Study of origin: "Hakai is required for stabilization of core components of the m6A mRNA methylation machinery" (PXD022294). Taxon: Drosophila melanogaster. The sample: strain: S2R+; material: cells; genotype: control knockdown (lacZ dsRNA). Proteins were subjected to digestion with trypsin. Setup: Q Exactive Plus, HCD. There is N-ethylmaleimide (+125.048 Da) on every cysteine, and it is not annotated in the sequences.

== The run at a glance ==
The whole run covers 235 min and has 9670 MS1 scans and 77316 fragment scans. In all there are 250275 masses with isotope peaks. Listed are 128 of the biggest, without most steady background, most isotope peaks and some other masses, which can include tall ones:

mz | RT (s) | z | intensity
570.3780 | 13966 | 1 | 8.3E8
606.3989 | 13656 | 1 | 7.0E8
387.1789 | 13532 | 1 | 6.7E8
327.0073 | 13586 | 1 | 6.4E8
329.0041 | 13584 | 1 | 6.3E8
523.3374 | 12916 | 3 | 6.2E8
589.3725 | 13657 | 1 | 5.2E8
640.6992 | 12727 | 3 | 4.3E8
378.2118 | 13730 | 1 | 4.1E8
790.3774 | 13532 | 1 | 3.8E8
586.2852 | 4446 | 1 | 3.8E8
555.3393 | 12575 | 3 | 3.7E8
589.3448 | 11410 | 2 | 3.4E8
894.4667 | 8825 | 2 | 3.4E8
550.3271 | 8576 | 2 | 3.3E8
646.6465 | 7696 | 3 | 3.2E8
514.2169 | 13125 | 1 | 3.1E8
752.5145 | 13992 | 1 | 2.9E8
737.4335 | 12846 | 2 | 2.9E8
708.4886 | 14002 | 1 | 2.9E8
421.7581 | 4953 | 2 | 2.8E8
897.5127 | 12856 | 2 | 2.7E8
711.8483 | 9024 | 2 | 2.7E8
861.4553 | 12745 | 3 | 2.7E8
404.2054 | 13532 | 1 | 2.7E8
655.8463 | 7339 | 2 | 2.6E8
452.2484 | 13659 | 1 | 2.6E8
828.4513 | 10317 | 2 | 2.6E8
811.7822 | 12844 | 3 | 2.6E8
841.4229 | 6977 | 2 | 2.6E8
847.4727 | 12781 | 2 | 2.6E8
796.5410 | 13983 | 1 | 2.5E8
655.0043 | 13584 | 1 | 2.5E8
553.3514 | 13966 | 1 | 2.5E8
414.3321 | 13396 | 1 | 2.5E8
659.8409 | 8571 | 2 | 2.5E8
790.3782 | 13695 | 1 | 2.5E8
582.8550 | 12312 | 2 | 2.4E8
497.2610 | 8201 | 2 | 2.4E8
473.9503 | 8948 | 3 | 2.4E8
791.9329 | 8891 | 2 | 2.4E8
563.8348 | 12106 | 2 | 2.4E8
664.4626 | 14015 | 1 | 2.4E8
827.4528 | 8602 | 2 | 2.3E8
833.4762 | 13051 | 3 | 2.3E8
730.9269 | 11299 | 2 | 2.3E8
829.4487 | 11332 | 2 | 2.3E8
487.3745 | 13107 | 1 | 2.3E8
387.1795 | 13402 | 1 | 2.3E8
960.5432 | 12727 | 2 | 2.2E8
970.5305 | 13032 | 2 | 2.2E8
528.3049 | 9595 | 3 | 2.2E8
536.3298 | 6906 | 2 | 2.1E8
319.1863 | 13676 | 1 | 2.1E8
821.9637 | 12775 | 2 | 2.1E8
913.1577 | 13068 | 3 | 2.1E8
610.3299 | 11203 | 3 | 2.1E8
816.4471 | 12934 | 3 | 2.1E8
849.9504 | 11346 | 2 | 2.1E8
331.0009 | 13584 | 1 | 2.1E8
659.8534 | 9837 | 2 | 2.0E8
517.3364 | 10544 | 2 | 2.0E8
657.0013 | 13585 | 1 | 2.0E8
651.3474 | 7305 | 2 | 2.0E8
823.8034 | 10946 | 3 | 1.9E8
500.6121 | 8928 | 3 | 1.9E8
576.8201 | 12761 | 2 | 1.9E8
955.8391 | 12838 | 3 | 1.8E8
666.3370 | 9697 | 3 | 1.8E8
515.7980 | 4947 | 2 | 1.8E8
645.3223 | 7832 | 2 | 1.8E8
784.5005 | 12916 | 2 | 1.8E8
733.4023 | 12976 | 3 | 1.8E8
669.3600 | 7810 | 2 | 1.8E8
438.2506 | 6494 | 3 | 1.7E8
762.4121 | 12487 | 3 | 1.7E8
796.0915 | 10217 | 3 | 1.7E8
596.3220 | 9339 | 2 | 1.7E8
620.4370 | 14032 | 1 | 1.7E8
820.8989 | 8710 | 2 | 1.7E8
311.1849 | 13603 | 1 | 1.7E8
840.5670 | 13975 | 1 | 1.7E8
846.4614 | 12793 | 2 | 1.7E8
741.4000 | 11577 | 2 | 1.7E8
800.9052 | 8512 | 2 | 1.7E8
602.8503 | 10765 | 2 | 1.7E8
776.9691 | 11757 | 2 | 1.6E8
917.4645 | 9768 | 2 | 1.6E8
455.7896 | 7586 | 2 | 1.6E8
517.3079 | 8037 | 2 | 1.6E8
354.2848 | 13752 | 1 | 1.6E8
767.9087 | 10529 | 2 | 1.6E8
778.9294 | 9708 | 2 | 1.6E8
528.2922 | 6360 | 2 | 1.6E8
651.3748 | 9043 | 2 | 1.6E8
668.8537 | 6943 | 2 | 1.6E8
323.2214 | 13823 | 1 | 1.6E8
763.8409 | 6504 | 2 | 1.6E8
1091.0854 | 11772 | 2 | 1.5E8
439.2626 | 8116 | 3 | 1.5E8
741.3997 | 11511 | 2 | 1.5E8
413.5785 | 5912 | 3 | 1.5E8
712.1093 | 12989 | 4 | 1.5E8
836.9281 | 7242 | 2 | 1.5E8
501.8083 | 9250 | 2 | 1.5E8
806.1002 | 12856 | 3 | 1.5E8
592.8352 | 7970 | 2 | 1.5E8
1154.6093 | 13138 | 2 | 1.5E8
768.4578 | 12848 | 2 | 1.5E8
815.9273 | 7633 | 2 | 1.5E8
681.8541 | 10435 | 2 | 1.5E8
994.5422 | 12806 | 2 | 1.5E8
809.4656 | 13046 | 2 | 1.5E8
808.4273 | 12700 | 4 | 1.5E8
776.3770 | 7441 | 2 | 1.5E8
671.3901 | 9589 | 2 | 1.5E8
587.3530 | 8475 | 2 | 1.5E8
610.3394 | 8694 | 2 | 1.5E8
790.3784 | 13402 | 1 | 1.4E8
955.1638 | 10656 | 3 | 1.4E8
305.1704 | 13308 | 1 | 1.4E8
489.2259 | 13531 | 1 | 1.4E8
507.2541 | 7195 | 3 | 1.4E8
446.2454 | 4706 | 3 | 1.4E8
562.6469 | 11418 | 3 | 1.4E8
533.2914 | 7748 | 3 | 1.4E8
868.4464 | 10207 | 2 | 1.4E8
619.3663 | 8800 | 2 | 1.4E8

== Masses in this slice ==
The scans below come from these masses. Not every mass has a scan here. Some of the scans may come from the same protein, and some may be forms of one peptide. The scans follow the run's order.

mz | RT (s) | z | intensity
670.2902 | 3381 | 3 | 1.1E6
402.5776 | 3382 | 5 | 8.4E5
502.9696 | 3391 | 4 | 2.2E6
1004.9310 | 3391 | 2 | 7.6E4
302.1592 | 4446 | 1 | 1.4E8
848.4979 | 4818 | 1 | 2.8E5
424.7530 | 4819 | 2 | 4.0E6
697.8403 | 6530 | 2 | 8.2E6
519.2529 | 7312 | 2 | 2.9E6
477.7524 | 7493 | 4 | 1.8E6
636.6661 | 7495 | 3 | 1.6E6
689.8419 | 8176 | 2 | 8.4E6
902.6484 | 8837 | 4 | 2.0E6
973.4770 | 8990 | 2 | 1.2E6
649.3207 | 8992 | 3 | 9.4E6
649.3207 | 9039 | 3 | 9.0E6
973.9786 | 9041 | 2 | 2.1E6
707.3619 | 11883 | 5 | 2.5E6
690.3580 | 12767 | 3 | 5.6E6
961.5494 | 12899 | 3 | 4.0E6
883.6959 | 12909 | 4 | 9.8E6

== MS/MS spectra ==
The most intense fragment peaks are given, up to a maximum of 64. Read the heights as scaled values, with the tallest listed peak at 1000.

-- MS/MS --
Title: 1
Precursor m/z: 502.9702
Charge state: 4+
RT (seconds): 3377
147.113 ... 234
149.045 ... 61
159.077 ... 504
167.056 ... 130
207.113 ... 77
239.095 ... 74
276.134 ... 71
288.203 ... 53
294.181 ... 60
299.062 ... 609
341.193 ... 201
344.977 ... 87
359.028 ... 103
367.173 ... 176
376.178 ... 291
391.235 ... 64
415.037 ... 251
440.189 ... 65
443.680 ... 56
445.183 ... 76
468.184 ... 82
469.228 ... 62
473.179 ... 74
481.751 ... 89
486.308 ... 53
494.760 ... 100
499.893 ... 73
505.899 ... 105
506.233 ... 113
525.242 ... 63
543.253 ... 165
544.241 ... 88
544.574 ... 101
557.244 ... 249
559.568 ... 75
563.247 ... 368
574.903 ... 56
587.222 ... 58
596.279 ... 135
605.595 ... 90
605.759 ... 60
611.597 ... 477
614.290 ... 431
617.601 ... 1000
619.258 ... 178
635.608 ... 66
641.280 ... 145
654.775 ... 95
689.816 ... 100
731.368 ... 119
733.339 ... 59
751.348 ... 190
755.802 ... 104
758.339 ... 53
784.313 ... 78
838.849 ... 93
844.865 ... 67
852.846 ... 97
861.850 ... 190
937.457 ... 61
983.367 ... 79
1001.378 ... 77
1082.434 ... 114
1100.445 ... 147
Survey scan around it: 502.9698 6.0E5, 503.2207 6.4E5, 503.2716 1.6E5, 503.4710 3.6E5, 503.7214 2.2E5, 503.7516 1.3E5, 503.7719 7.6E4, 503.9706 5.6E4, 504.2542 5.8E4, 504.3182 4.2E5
Assignment: SAYGDHNCVSVHASDGHK, 99%
Protein: Lethal(2) giant larvae protein (l(2)gl, P08111)
Annotation: 147.113 y1, 159.077 b2, 341.193 y3, 367.173 y7-H2O++, 376.178 y7++, 469.228 y9++, 473.179 internal-YGDH, 505.899 y13+++, 506.233 y13+++ 13C, 525.242 y5-H2O, 543.253 y5, 544.241 y14+++, 544.574 y14+++ 13C, 563.247 y15+++, 596.279 y6-H2O, 614.290 y6, 617.601 y16+++, 641.280 y17+++, 689.816 y12++, 733.339 y7-H2O, 751.348 y7, 758.339 y13++, 937.457 y9

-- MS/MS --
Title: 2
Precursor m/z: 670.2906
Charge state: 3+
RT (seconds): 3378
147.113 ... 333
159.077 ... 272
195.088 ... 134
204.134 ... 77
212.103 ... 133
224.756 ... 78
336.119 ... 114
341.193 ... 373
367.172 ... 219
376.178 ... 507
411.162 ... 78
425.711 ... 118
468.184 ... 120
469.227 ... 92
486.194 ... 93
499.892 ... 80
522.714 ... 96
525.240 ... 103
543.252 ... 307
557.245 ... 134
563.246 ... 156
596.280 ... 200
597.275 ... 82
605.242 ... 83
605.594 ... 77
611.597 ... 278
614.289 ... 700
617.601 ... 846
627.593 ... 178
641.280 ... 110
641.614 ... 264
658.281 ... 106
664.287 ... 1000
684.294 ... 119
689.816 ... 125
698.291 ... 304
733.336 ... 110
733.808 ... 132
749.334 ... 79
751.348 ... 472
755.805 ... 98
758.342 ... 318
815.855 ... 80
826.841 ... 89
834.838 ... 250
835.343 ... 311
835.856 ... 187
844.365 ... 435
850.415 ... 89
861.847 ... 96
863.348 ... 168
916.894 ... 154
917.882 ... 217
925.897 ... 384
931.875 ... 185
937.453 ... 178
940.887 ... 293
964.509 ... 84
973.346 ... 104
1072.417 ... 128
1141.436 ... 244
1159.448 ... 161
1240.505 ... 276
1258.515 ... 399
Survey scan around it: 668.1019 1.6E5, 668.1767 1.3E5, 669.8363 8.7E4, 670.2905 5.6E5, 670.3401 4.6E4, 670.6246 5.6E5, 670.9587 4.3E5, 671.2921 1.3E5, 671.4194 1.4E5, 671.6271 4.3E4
Same neutral mass as scan 1, at another charge and at about the same time. The peaks in common include scan 1's y7++, y9, y9++, y12++, y13++, y15+++, y16+++ and y17+++.
Assignment: SAYGDHNCVSVHASDGHK, 99%
Protein: Lethal(2) giant larvae protein (l(2)gl, P08111)
Annotation: 147.113 y1, 159.077 b2, 195.088 internal-GH, 336.119 internal-YGD, 341.193 y3, 367.172 y7-H2O++, 376.178 y7++, 411.162 internal-HASD, 425.711 y8++, 469.227 y9++, 525.240 y5-H2O, 543.252 y5, 563.246 y15+++, 596.280 y6-H2O, 614.289 y6, 617.601 y16+++, 641.280 y17+++, 664.287 precursor-H2O+++, 689.816 y12++, 698.291 b12++, 733.336 y7-H2O, 733.808 b13++, 749.334 y13-H2O++, 751.348 y7, 758.342 y13++, 815.855 y14++, 834.838 b15++, 835.343 b15++ 13C, 835.856 y15-NH3++, 844.365 y15++, 850.415 y8, 863.348 b16++, 916.894 y16-H2O++, 925.897 y16++, 931.875 b17++, 937.453 y9, 973.346 b8, 1072.417 b9, 1141.436 b10-H2O, 1159.448 b10, 1240.505 b11-H2O, 1258.515 b11

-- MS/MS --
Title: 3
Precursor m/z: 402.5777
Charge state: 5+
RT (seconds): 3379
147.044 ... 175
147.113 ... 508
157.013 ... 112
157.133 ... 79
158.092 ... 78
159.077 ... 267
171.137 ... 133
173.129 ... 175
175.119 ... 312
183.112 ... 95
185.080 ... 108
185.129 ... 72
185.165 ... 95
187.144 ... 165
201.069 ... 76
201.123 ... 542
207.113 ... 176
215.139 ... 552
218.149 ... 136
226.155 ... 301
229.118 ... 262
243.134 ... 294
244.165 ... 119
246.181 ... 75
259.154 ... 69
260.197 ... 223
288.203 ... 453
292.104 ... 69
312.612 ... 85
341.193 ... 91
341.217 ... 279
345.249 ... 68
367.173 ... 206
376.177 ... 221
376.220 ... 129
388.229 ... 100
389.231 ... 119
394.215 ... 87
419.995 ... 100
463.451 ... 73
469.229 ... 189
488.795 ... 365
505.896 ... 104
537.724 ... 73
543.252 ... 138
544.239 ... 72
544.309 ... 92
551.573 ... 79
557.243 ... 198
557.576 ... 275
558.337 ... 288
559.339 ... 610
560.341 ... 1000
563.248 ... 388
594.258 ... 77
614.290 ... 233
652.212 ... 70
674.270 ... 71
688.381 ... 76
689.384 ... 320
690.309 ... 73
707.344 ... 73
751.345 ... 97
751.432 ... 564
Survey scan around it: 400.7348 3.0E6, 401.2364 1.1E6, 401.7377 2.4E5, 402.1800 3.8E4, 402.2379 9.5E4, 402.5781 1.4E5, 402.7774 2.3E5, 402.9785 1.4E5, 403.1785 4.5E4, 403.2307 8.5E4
The same neutral mass as scan 1, in a different charge state and at about the same time. The peaks in common include scan 1's y5, y6, y7, y7++, y9++, y13+++, y14+++ and y15+++.
Assignment: SAYGDHNCVSVHASDGHK, 99%
Protein: Lethal(2) giant larvae protein (l(2)gl, P08111)
Annotation: 147.113 y1, 159.077 b2, 341.193 y3, 367.173 y7-H2O++, 376.177 y7++, 469.229 y9++, 505.896 y13+++, 543.252 y5, 544.239 y14+++, 563.248 y15+++, 614.290 y6, 751.345 y7

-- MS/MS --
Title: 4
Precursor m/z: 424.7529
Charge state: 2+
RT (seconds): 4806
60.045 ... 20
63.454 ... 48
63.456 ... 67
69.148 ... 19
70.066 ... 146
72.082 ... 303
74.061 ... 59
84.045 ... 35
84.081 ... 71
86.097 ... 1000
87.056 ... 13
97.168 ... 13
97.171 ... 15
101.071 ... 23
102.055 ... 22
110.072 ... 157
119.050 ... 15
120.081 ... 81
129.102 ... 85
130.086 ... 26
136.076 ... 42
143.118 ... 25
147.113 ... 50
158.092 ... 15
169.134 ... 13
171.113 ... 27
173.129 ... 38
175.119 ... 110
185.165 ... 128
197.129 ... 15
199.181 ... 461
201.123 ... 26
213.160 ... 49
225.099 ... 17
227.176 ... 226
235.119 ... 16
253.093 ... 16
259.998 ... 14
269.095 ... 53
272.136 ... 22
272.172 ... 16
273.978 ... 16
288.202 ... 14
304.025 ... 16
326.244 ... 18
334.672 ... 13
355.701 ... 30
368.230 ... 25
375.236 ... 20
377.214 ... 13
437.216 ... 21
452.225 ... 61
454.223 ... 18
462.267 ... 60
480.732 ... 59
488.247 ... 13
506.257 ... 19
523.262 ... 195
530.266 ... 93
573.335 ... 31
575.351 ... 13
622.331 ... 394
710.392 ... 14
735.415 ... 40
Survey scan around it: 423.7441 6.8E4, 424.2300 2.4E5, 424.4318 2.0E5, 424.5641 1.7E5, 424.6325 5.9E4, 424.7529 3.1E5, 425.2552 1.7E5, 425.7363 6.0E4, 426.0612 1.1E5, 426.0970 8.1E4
Assignment: LLVAYNR, 99%
Protein: Lethal(2) giant larvae protein (l(2)gl, P08111)
Annotation: 72.082 immonium V, 86.097 immonium L/I, 87.056 immonium N, 136.076 immonium Y, 143.118 internal-VA-CO, 158.092 y1-NH3, 171.113 internal-VA, 175.119 y1, 185.165 internal-LV-CO, 199.181 a2, 213.160 internal-LV, 227.176 b2, 272.136 y2-NH3, 326.244 b3, 452.225 y3, 523.262 y4, 622.331 y5, 735.415 y6

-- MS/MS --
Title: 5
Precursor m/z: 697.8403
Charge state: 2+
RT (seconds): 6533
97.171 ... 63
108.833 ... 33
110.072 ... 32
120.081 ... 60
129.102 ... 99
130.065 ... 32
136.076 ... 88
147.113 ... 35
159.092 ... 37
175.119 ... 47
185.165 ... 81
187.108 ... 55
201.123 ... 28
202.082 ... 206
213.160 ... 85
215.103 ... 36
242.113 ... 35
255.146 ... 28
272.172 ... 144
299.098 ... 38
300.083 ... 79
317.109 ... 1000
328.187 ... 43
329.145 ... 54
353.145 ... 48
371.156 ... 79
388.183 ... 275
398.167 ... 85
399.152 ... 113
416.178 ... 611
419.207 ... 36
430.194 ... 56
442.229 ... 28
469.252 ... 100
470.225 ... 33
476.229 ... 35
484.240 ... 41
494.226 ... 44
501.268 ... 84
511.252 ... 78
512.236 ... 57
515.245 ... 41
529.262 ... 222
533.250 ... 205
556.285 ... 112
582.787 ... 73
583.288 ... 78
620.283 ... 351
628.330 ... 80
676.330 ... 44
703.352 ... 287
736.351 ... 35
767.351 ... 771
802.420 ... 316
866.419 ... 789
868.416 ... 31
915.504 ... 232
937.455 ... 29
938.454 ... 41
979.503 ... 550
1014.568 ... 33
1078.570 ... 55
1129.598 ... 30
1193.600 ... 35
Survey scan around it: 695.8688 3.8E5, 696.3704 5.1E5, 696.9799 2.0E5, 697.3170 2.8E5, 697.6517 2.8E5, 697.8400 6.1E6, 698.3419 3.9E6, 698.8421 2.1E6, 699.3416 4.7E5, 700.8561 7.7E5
Assignment: SNDVIVFSGGM(+15.99)PR, 99%
Protein: Lethal(2) giant larvae protein (l(2)gl, P08111)
Annotation: 120.081 immonium F, 175.119 y1, 185.165 internal-VI-CO, 187.108 internal-DV-CO, 202.082 b2, 213.160 internal-VI, 215.103 internal-DV, 255.146 y2-NH3, 272.172 y2, 299.098 b3-H2O, 300.083 b3-NH3, 317.109 b3, 328.187 internal-DVI, 329.145 internal-NDV, 388.183 a4, 398.167 b4-H2O, 399.152 b4-NH3, 416.178 b4, 419.207 y3, 442.229 internal-NDVI, 469.252 y5-CH4SO, 476.229 y4, 501.268 a5, 511.252 b5-H2O, 512.236 b5-NH3, 529.262 b5, 533.250 y5, 556.285 y6-CH4SO, 620.283 y6, 628.330 b6, 703.352 y7-CH4SO, 767.351 y7, 802.420 y8-CH4SO, 866.419 y8, 915.504 y9-CH4SO, 979.503 y9, 1014.568 y10-CH4SO, 1078.570 y10, 1129.598 y11-CH4SO, 1193.600 y11

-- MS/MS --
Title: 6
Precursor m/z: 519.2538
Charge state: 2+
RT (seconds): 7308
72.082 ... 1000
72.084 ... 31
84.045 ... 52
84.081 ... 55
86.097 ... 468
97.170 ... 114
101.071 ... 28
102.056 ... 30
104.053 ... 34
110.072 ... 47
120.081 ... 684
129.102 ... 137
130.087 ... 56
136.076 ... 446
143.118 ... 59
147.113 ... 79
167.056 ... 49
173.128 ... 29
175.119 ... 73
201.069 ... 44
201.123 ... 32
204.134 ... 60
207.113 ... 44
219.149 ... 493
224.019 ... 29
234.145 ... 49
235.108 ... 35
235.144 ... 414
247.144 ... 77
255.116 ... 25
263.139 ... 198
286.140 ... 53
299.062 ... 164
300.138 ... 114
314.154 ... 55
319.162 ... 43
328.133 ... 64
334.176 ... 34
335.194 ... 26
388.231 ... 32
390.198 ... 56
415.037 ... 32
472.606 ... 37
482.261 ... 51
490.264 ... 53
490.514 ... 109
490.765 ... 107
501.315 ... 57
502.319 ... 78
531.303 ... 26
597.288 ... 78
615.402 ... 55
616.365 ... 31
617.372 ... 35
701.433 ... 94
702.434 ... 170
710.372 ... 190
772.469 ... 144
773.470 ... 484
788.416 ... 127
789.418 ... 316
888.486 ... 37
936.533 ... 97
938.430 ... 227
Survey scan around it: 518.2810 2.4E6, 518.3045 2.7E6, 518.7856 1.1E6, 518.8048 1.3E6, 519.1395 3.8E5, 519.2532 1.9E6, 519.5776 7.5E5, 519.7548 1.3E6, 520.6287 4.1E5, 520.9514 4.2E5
Assignment: VCLDFTSK, 99%
Protein: Lethal(2) giant larvae protein (l(2)gl, P08111)
Annotation: 72.082 immonium V, 84.081 immonium K-NH3, 86.097 immonium L/I, 120.081 immonium F, 129.102 y1-H2O, 130.087 y1-NH3, 147.113 y1, 234.145 y2, 300.138 a2, 328.133 b2, 335.194 y3, 482.261 y4, 597.288 y5, 710.372 y6, 938.430 y7
Likely interfering peptide: VYASILNVR, 2+, precursor 517.80. Ions: 175.119 y1, 263.139 b2, 334.176 b3, 388.231 y3, 501.315 y4, 701.433 y6, 772.469 y7

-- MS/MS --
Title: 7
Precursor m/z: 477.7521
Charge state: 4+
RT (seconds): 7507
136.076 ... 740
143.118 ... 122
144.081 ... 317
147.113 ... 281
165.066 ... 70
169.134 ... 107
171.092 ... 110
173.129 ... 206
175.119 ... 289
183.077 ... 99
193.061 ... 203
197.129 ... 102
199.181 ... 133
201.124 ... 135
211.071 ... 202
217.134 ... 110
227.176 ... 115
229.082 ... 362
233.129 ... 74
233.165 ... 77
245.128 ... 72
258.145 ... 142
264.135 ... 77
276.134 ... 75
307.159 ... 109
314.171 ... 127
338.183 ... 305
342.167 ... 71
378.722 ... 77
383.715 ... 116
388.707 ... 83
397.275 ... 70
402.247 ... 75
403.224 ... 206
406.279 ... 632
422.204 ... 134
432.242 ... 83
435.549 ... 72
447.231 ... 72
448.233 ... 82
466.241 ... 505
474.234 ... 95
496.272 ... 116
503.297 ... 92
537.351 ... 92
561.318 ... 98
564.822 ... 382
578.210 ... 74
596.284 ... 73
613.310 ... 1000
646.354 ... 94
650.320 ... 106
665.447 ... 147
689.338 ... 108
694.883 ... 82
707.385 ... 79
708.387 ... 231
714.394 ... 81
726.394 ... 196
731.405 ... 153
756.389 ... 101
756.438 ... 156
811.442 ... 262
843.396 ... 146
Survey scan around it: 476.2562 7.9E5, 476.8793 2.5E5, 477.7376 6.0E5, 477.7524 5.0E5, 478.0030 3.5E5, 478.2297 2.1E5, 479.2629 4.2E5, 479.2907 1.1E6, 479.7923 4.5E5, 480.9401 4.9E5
Assignment: SGLFDPYSDDPRLAVKK, 90%
Protein: Lethal(2) giant larvae protein (l(2)gl, P08111)
Annotation: 136.076 immonium Y, 147.113 y1, 258.145 b3, 406.279 y7++, 537.351 internal-PRLAV, 564.822 y10++, 578.210 internal-PYSDD, 646.354 y11++, 665.447 internal-PRLAVK, 694.883 y12++

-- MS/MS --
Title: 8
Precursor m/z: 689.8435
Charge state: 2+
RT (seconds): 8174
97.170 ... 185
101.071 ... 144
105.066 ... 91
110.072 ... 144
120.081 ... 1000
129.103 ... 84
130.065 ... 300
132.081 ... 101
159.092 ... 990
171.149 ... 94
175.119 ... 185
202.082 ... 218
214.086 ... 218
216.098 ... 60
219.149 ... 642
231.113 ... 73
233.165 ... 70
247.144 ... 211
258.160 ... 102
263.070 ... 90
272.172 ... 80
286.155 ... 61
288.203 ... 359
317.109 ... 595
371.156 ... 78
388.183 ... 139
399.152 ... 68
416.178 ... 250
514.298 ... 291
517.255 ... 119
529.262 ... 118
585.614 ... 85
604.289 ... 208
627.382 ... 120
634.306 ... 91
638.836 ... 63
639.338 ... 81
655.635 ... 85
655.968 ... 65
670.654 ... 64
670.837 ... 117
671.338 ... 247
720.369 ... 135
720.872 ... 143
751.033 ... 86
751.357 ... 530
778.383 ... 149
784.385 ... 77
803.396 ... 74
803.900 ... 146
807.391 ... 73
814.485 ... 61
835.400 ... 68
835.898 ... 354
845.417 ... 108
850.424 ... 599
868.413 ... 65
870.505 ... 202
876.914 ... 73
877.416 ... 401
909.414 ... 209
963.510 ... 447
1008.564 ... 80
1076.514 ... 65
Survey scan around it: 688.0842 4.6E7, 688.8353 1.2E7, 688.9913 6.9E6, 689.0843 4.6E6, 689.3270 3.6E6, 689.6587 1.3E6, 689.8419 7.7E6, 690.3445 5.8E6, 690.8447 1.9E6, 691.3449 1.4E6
Compared with scan 5, the neutral mass is about 15.99 Da lighter. Recurring here: scan 5's b2, b3, b4, b5, y1 and y2. Moved by the same mass: scan 5's y5 to 517.255, y6 to 604.289, y7 to 751.357, y8 to 850.424, y9 to 963.510.
Assignment: SNDVIVFSGGMPR, 99%
Protein: Lethal(2) giant larvae protein (l(2)gl, P08111)
Annotation: 120.081 immonium F, 175.119 y1, 202.082 b2, 272.172 y2, 317.109 b3, 388.183 a4, 399.152 b4-NH3, 416.178 b4, 517.255 y5, 529.262 b5, 604.289 y6, 751.357 y7, 850.424 y8, 963.510 y9

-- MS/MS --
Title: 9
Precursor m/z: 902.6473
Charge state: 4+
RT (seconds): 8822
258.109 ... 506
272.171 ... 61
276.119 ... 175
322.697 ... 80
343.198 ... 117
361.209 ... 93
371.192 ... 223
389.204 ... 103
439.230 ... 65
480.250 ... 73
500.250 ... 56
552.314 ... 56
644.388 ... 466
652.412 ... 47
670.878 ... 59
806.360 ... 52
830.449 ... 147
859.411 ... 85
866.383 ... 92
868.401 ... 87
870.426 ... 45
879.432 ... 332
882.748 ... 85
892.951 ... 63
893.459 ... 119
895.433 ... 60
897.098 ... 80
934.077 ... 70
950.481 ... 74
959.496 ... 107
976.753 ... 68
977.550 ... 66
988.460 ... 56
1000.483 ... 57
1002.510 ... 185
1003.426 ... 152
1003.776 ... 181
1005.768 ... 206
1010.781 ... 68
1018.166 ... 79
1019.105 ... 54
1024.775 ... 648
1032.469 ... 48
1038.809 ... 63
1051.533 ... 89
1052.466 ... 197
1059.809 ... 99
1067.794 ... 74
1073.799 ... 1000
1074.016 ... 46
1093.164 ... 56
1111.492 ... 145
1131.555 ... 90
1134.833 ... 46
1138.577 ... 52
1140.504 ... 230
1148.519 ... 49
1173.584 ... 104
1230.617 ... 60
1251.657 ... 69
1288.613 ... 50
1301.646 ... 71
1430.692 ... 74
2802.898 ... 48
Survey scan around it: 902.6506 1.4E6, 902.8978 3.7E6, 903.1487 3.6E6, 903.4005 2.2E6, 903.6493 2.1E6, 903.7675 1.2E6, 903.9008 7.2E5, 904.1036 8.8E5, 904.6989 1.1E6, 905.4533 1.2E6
Assignment: TSSIFGSESDFRDDAAADM(+15.99)SAEQVDEGEPPFRK, 90%
Protein: Lethal(2) giant larvae protein (l(2)gl, P08111)
Annotation: 258.109 b3-H2O, 276.119 b3, 322.697 y5++, 361.209 a4, 371.192 b4-H2O, 389.204 b4, 480.250 y8++, 644.388 y5, 830.449 y7, 866.383 y23+++, 868.401 y15++, 959.496 y8, 976.753 y26+++, 1005.768 y27+++, 1024.775 y28+++, 1032.469 y19++, 1073.799 y29+++, 1111.492 y30+++, 1140.504 y31+++, 1173.584 y10, 1301.646 y11, 1430.692 y12

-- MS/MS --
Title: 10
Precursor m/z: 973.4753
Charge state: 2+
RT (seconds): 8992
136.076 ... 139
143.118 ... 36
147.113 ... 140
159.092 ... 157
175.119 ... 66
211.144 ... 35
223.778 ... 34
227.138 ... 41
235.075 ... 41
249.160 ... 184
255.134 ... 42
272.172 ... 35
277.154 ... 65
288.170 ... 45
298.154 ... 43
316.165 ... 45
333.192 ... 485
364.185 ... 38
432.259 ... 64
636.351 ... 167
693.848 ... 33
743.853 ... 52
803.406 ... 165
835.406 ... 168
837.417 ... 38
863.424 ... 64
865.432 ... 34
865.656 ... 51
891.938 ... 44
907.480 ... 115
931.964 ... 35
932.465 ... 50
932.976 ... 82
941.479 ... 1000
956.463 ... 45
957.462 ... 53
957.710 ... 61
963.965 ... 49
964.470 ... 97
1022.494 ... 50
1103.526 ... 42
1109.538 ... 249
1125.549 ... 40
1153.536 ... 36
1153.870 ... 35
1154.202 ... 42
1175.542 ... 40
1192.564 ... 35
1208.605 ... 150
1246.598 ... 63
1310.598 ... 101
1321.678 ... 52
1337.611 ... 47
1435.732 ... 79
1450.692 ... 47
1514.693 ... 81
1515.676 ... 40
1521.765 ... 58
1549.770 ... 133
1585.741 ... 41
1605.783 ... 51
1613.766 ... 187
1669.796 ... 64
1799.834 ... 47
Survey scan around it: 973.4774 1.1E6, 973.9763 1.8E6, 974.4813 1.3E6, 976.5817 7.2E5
Assignment: YISM(+15.99)NLVSDRDGFVWK, 99%
Protein: Lethal(2) giant larvae protein (l(2)gl, P08111)
Annotation: 136.076 immonium Y, 147.113 y1, 159.092 immonium W, 235.075 internal-SM(+15.99), 249.160 a2, 277.154 b2, 316.165 y2-NH3, 333.192 y2, 364.185 b3, 432.259 y3, 636.351 y5, 803.406 y14-CH4SO++, 835.406 y14++, 837.417 b7, 891.938 y15++, 907.480 y7, 941.479 precursor-CH4SO++, 964.470 precursor-H2O++, 1022.494 y8, 1109.538 y9, 1208.605 y10, 1246.598 b11-CH4SO, 1310.598 b11, 1321.678 y11, 1435.732 y12, 1450.692 b13-CH4SO, 1514.693 b13, 1549.770 b14-CH4SO, 1613.766 b14, 1669.796 y14, 1799.834 b15

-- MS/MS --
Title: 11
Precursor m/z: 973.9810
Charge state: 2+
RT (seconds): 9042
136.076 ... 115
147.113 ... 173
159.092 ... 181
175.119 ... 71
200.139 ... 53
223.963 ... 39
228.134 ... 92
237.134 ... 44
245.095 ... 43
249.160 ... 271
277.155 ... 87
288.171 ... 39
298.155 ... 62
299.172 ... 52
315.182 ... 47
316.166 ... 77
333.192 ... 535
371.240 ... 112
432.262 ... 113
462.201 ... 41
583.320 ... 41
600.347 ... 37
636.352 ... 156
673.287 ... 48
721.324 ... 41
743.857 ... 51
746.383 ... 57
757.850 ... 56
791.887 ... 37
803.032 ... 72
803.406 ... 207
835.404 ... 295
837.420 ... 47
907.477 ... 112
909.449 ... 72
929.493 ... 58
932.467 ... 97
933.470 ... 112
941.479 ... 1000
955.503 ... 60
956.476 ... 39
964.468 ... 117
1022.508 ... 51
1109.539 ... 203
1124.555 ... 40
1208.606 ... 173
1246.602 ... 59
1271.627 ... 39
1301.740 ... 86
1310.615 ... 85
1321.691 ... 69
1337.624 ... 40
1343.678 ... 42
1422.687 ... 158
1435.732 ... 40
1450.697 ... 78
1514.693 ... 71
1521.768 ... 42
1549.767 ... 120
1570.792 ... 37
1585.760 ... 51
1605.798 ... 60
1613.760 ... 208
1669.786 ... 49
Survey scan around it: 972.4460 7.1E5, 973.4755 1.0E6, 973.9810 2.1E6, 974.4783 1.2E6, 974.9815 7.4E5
Assignment: YISM(+15.99)NLVSDRDGFVWK as its M+1 isotope, 99%
Protein: Lethal(2) giant larvae protein (l(2)gl, P08111)
Annotation: 136.076 immonium Y, 147.113 y1, 159.092 immonium W, 200.139 internal-NL-CO, 228.134 internal-NL, 249.160 a2, 277.155 b2, 315.182 y2-H2O, 316.166 y2-NH3, 333.192 y2, 432.262 y3, 462.201 internal-ISM(+15.99)N, 636.352 y5, 721.324 b6-NH3, 757.850 b13++, 791.887 y13++, 803.406 y14-CH4SO++, 835.404 y14++, 837.420 b7, 907.477 y7, 941.479 precursor-CH4SO++, 964.468 precursor-H2O++, 1022.508 y8, 1109.539 y9, 1208.606 y10, 1246.602 b11-CH4SO, 1310.615 b11, 1321.691 y11, 1435.732 y12, 1450.697 b13-CH4SO, 1514.693 b13, 1549.767 b14-CH4SO, 1585.760 a14, 1605.798 y14-CH4SO, 1613.760 b14, 1669.786 y14

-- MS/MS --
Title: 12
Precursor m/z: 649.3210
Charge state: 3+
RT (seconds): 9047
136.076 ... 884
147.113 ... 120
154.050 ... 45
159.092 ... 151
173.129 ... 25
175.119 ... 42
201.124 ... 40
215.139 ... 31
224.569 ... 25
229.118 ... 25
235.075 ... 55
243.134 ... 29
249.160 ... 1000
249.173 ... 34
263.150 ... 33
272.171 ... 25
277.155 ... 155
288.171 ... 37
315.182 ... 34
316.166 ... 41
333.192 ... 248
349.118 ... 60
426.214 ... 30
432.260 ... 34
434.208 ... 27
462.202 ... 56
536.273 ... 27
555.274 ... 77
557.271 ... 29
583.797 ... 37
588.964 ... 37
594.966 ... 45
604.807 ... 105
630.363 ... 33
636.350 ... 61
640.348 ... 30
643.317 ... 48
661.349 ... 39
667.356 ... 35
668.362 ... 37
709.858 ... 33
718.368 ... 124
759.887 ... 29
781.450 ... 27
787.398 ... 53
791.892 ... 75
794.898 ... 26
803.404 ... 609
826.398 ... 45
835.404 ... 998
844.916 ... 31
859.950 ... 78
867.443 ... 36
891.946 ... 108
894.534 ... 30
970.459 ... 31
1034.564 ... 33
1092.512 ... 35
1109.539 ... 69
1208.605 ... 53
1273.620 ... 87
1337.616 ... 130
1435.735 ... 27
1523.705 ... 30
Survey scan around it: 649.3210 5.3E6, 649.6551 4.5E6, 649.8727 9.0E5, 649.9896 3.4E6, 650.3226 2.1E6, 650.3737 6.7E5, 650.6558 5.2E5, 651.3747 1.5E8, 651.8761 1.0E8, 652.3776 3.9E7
The same neutral mass as scan 10, in a different charge state. The peaks in common include scan 10's y2, y3, y5, y9, y10, y12, y14++ and y15++.
Assignment: YISM(+15.99)NLVSDRDGFVWK, 99%
Protein: Lethal(2) giant larvae protein (l(2)gl, P08111)
Annotation: 136.076 immonium Y, 147.113 y1, 159.092 immonium W, 173.129 internal-IS-CO, 201.124 internal-IS, 235.075 internal-SM(+15.99), 249.160 a2, 277.155 b2, 315.182 y2-H2O, 316.166 y2-NH3, 333.192 y2, 349.118 internal-SM(+15.99)N, 432.260 y3, 462.202 internal-ISM(+15.99)N, 555.274 y9++, 557.271 y14+++, 594.966 y15+++, 604.807 y10++, 636.350 y5, 643.317 precursor-H2O+++, 661.349 y11++, 709.858 y12-NH3++, 718.368 y12++, 759.887 y13-CH4SO++, 791.892 y13++, 803.404 y14-CH4SO++, 826.398 y14-H2O++, 835.404 y14++, 859.950 y15-CH4SO++, 891.946 y15++, 1092.512 y9-NH3, 1109.539 y9, 1208.605 y10, 1435.735 y12

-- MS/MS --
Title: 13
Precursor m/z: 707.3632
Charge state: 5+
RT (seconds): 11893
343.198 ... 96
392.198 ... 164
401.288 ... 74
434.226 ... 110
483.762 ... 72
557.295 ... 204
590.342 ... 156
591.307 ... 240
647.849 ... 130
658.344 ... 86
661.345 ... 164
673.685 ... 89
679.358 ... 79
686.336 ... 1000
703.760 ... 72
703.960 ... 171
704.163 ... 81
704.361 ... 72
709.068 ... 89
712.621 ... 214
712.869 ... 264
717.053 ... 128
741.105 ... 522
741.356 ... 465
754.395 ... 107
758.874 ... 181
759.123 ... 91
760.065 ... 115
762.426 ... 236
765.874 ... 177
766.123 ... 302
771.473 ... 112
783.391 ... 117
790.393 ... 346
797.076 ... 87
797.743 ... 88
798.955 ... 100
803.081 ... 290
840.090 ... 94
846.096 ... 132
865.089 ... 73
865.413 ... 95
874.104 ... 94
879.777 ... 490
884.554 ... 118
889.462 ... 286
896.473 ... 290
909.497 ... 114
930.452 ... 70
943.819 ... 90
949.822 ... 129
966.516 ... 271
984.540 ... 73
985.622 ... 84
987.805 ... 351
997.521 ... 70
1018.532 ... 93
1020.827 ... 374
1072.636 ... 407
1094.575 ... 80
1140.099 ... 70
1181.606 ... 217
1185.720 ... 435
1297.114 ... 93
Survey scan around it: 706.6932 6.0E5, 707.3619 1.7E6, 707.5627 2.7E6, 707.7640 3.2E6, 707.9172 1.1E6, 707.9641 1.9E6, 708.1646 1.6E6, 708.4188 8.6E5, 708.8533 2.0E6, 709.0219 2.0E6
Assignment: no peptide assigned

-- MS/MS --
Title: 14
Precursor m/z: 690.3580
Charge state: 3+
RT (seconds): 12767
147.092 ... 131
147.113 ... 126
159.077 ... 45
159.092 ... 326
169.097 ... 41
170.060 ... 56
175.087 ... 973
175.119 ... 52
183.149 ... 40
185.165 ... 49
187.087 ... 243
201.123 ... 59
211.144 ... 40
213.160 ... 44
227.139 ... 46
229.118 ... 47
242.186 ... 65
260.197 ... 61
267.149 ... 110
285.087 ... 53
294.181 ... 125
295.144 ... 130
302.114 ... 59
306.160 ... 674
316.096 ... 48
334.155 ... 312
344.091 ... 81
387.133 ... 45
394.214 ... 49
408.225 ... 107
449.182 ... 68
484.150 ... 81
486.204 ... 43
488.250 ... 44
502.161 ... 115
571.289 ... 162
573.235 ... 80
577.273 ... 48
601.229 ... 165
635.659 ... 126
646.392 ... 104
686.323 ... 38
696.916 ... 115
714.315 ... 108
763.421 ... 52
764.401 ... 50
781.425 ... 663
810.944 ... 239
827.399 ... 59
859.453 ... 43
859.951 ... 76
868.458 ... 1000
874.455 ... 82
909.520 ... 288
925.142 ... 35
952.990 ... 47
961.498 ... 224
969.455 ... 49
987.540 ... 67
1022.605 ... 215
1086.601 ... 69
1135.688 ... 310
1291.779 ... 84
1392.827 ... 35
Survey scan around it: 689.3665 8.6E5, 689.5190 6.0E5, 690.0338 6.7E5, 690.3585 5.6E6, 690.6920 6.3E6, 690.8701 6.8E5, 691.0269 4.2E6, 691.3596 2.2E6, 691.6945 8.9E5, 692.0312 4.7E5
Assignment: FWDCTGVLLKPIYNFK, 99%
Protein: Lethal(2) giant larvae protein (l(2)gl, P08111)
Annotation: 147.113 y1, 159.077 internal-TG, 159.092 immonium W, 183.149 internal-PI-CO, 185.165 internal-VL-CO, 211.144 internal-PI, 213.160 internal-VL, 242.186 internal-LK, 294.181 y2, 302.114 internal-WD, 306.160 a2, 316.096 internal-DC-CO, 334.155 b2, 344.091 internal-DC, 387.133 internal-CTG, 408.225 y3, 449.182 b3, 486.204 internal-CTGV, 488.250 internal-PIYN, 502.161 internal-DCTG, 571.289 y4, 646.392 y11++, 696.916 y12++, 764.401 y6-NH3, 781.425 y6, 810.944 y13++, 859.453 y14-H2O++, 859.951 y14-NH3++, 868.458 y14++, 909.520 y7, 961.498 y15++, 1022.605 y8, 1135.688 y9, 1291.779 y11, 1392.827 y12

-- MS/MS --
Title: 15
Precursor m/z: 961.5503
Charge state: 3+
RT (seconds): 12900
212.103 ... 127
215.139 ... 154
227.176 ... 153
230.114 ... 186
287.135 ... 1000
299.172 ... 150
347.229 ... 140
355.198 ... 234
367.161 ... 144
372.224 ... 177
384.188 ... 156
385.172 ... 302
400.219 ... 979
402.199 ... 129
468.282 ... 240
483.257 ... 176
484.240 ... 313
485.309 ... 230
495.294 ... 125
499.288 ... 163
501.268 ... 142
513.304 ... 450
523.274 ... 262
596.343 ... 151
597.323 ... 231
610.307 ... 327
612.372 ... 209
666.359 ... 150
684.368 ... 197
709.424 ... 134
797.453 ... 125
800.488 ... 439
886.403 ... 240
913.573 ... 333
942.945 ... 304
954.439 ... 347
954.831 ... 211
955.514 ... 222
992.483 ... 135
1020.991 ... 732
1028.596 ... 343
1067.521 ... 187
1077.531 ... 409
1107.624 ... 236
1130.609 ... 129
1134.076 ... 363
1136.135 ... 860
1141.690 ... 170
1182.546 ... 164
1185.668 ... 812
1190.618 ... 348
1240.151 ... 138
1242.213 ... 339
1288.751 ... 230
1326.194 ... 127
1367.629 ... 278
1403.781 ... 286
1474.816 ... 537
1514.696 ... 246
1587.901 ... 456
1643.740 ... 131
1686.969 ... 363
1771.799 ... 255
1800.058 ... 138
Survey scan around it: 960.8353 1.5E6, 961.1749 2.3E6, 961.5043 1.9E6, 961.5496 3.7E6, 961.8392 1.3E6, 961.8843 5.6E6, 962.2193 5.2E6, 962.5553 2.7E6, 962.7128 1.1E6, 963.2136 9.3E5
Assignment: TGQLIVGGTAGQIVIADFIDLPEKVSLK, 98%
Protein: Lethal(2) giant larvae protein (l(2)gl, P08111)
Annotation: 212.103 internal-GTA-H2O, 215.139 y4-NH3++, 227.176 internal-LI, 230.114 internal-GTA, 287.135 b3, 299.172 internal-GQL, 347.229 y3, 355.198 internal-PEK, 372.224 a4, 400.219 b4, 468.282 internal-LPEK, 485.309 a5, 495.294 b5-H2O, 513.304 b5, 612.372 b6, 800.488 y7, 913.573 y8, 955.514 b11, 1028.596 y9, 1107.624 y21++, 1136.135 y22++, 1141.690 y10, 1185.668 y23++, 1242.213 y24++, 1288.751 y11, 1403.781 y12, 1474.816 y13, 1587.901 y14, 1686.969 y15, 1800.058 y16

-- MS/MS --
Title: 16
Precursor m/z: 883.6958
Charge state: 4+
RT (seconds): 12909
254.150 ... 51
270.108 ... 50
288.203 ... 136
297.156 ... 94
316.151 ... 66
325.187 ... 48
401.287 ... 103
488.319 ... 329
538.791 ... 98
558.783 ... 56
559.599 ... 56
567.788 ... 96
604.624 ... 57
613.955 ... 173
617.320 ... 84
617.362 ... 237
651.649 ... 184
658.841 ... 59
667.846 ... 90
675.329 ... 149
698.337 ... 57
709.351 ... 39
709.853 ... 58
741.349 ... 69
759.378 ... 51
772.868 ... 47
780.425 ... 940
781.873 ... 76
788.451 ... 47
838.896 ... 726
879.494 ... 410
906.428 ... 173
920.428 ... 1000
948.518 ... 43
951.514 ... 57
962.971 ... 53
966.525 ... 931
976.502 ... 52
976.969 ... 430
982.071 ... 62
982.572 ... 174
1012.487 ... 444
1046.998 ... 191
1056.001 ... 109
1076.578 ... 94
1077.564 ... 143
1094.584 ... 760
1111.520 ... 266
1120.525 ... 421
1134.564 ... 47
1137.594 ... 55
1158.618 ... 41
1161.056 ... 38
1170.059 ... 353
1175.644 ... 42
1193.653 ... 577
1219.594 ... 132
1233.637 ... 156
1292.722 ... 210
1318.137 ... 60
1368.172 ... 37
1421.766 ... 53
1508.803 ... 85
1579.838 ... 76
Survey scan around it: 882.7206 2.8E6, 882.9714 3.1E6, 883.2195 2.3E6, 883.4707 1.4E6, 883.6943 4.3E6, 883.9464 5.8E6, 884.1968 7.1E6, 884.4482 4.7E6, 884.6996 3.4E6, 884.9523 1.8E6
Assignment: APYLHSVHASAVTCNYLASEVVQSVYESILR, 99%
Protein: Lethal(2) giant larvae protein (l(2)gl, P08111)
Annotation: 288.203 y2, 316.151 internal-SEV, 401.287 y3, 488.319 y4, 538.791 y9-H2O++, 558.783 b11-H2O++, 559.599 b15+++, 567.788 b11++, 613.955 b16+++, 617.320 b12++, 617.362 y5, 651.649 b17+++, 658.841 b13-H2O++, 667.846 b13++, 675.329 b18+++, 772.868 b14-H2O++, 780.425 y6, 781.873 b14++, 838.896 b15++, 879.494 y7, 920.428 b16++, 948.518 y8-H2O, 966.525 y8, 976.502 b9, 976.969 b17++, 1012.487 b18++, 1046.998 b19-H2O++, 1056.001 b19++, 1076.578 y9-H2O, 1077.564 y9-NH3, 1094.584 y9, 1111.520 b20-H2O++, 1120.525 b20++, 1134.564 b11, 1161.056 b21-H2O++, 1170.059 b21++, 1175.644 y10-H2O, 1193.653 y10, 1219.594 b22++, 1233.637 b12, 1292.722 y11, 1318.137 b24-H2O++, 1368.172 b25-NH3++, 1421.766 y12, 1508.803 y13, 1579.838 y14

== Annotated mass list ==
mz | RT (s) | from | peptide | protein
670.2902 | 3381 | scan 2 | SAYGDHNCVSVHASDGHK | l(2)gl
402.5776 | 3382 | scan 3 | SAYGDHNCVSVHASDGHK | l(2)gl
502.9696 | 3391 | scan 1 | SAYGDHNCVSVHASDGHK | l(2)gl
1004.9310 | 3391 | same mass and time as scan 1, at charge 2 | SAYGDHNCVSVHASDGHK | l(2)gl
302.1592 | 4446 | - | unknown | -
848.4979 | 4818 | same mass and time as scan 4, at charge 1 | LLVAYNR | l(2)gl
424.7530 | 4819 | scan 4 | LLVAYNR | l(2)gl
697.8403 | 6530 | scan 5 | SNDVIVFSGGM(+15.99)PR | l(2)gl
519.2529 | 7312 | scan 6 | VCLDFTSK | l(2)gl
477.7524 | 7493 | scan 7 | SGLFDPYSDDPRLAVKK | l(2)gl
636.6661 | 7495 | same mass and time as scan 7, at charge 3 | SGLFDPYSDDPRLAVKK | l(2)gl
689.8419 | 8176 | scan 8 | SNDVIVFSGGMPR | l(2)gl
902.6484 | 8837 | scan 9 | TSSIFGSESDFRDDAAADM(+15.99)SAEQVDEGEPPFRK | l(2)gl
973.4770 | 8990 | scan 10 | YISM(+15.99)NLVSDRDGFVWK | l(2)gl
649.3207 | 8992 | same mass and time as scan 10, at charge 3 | YISM(+15.99)NLVSDRDGFVWK | l(2)gl
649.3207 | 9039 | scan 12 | YISM(+15.99)NLVSDRDGFVWK | l(2)gl
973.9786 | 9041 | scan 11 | YISM(+15.99)NLVSDRDGFVWK as its M+1 isotope | l(2)gl
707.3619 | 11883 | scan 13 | unknown | -
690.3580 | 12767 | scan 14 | FWDCTGVLLKPIYNFK | l(2)gl
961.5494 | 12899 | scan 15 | TGQLIVGGTAGQIVIADFIDLPEKVSLK | l(2)gl
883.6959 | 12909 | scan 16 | APYLHSVHASAVTCNYLASEVVQSVYESILR | l(2)gl

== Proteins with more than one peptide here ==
- Scans 1, 2, 3, 4, 5, 6, 7, 8, 9, 10, 11, 12, 14, 15 and 16: 10 peptides of Lethal(2) giant larvae protein (l(2)gl, P08111). These scans cover residues 200-206, 289-327, 368-398, 449-514 and 521-564 of its 1161 residues.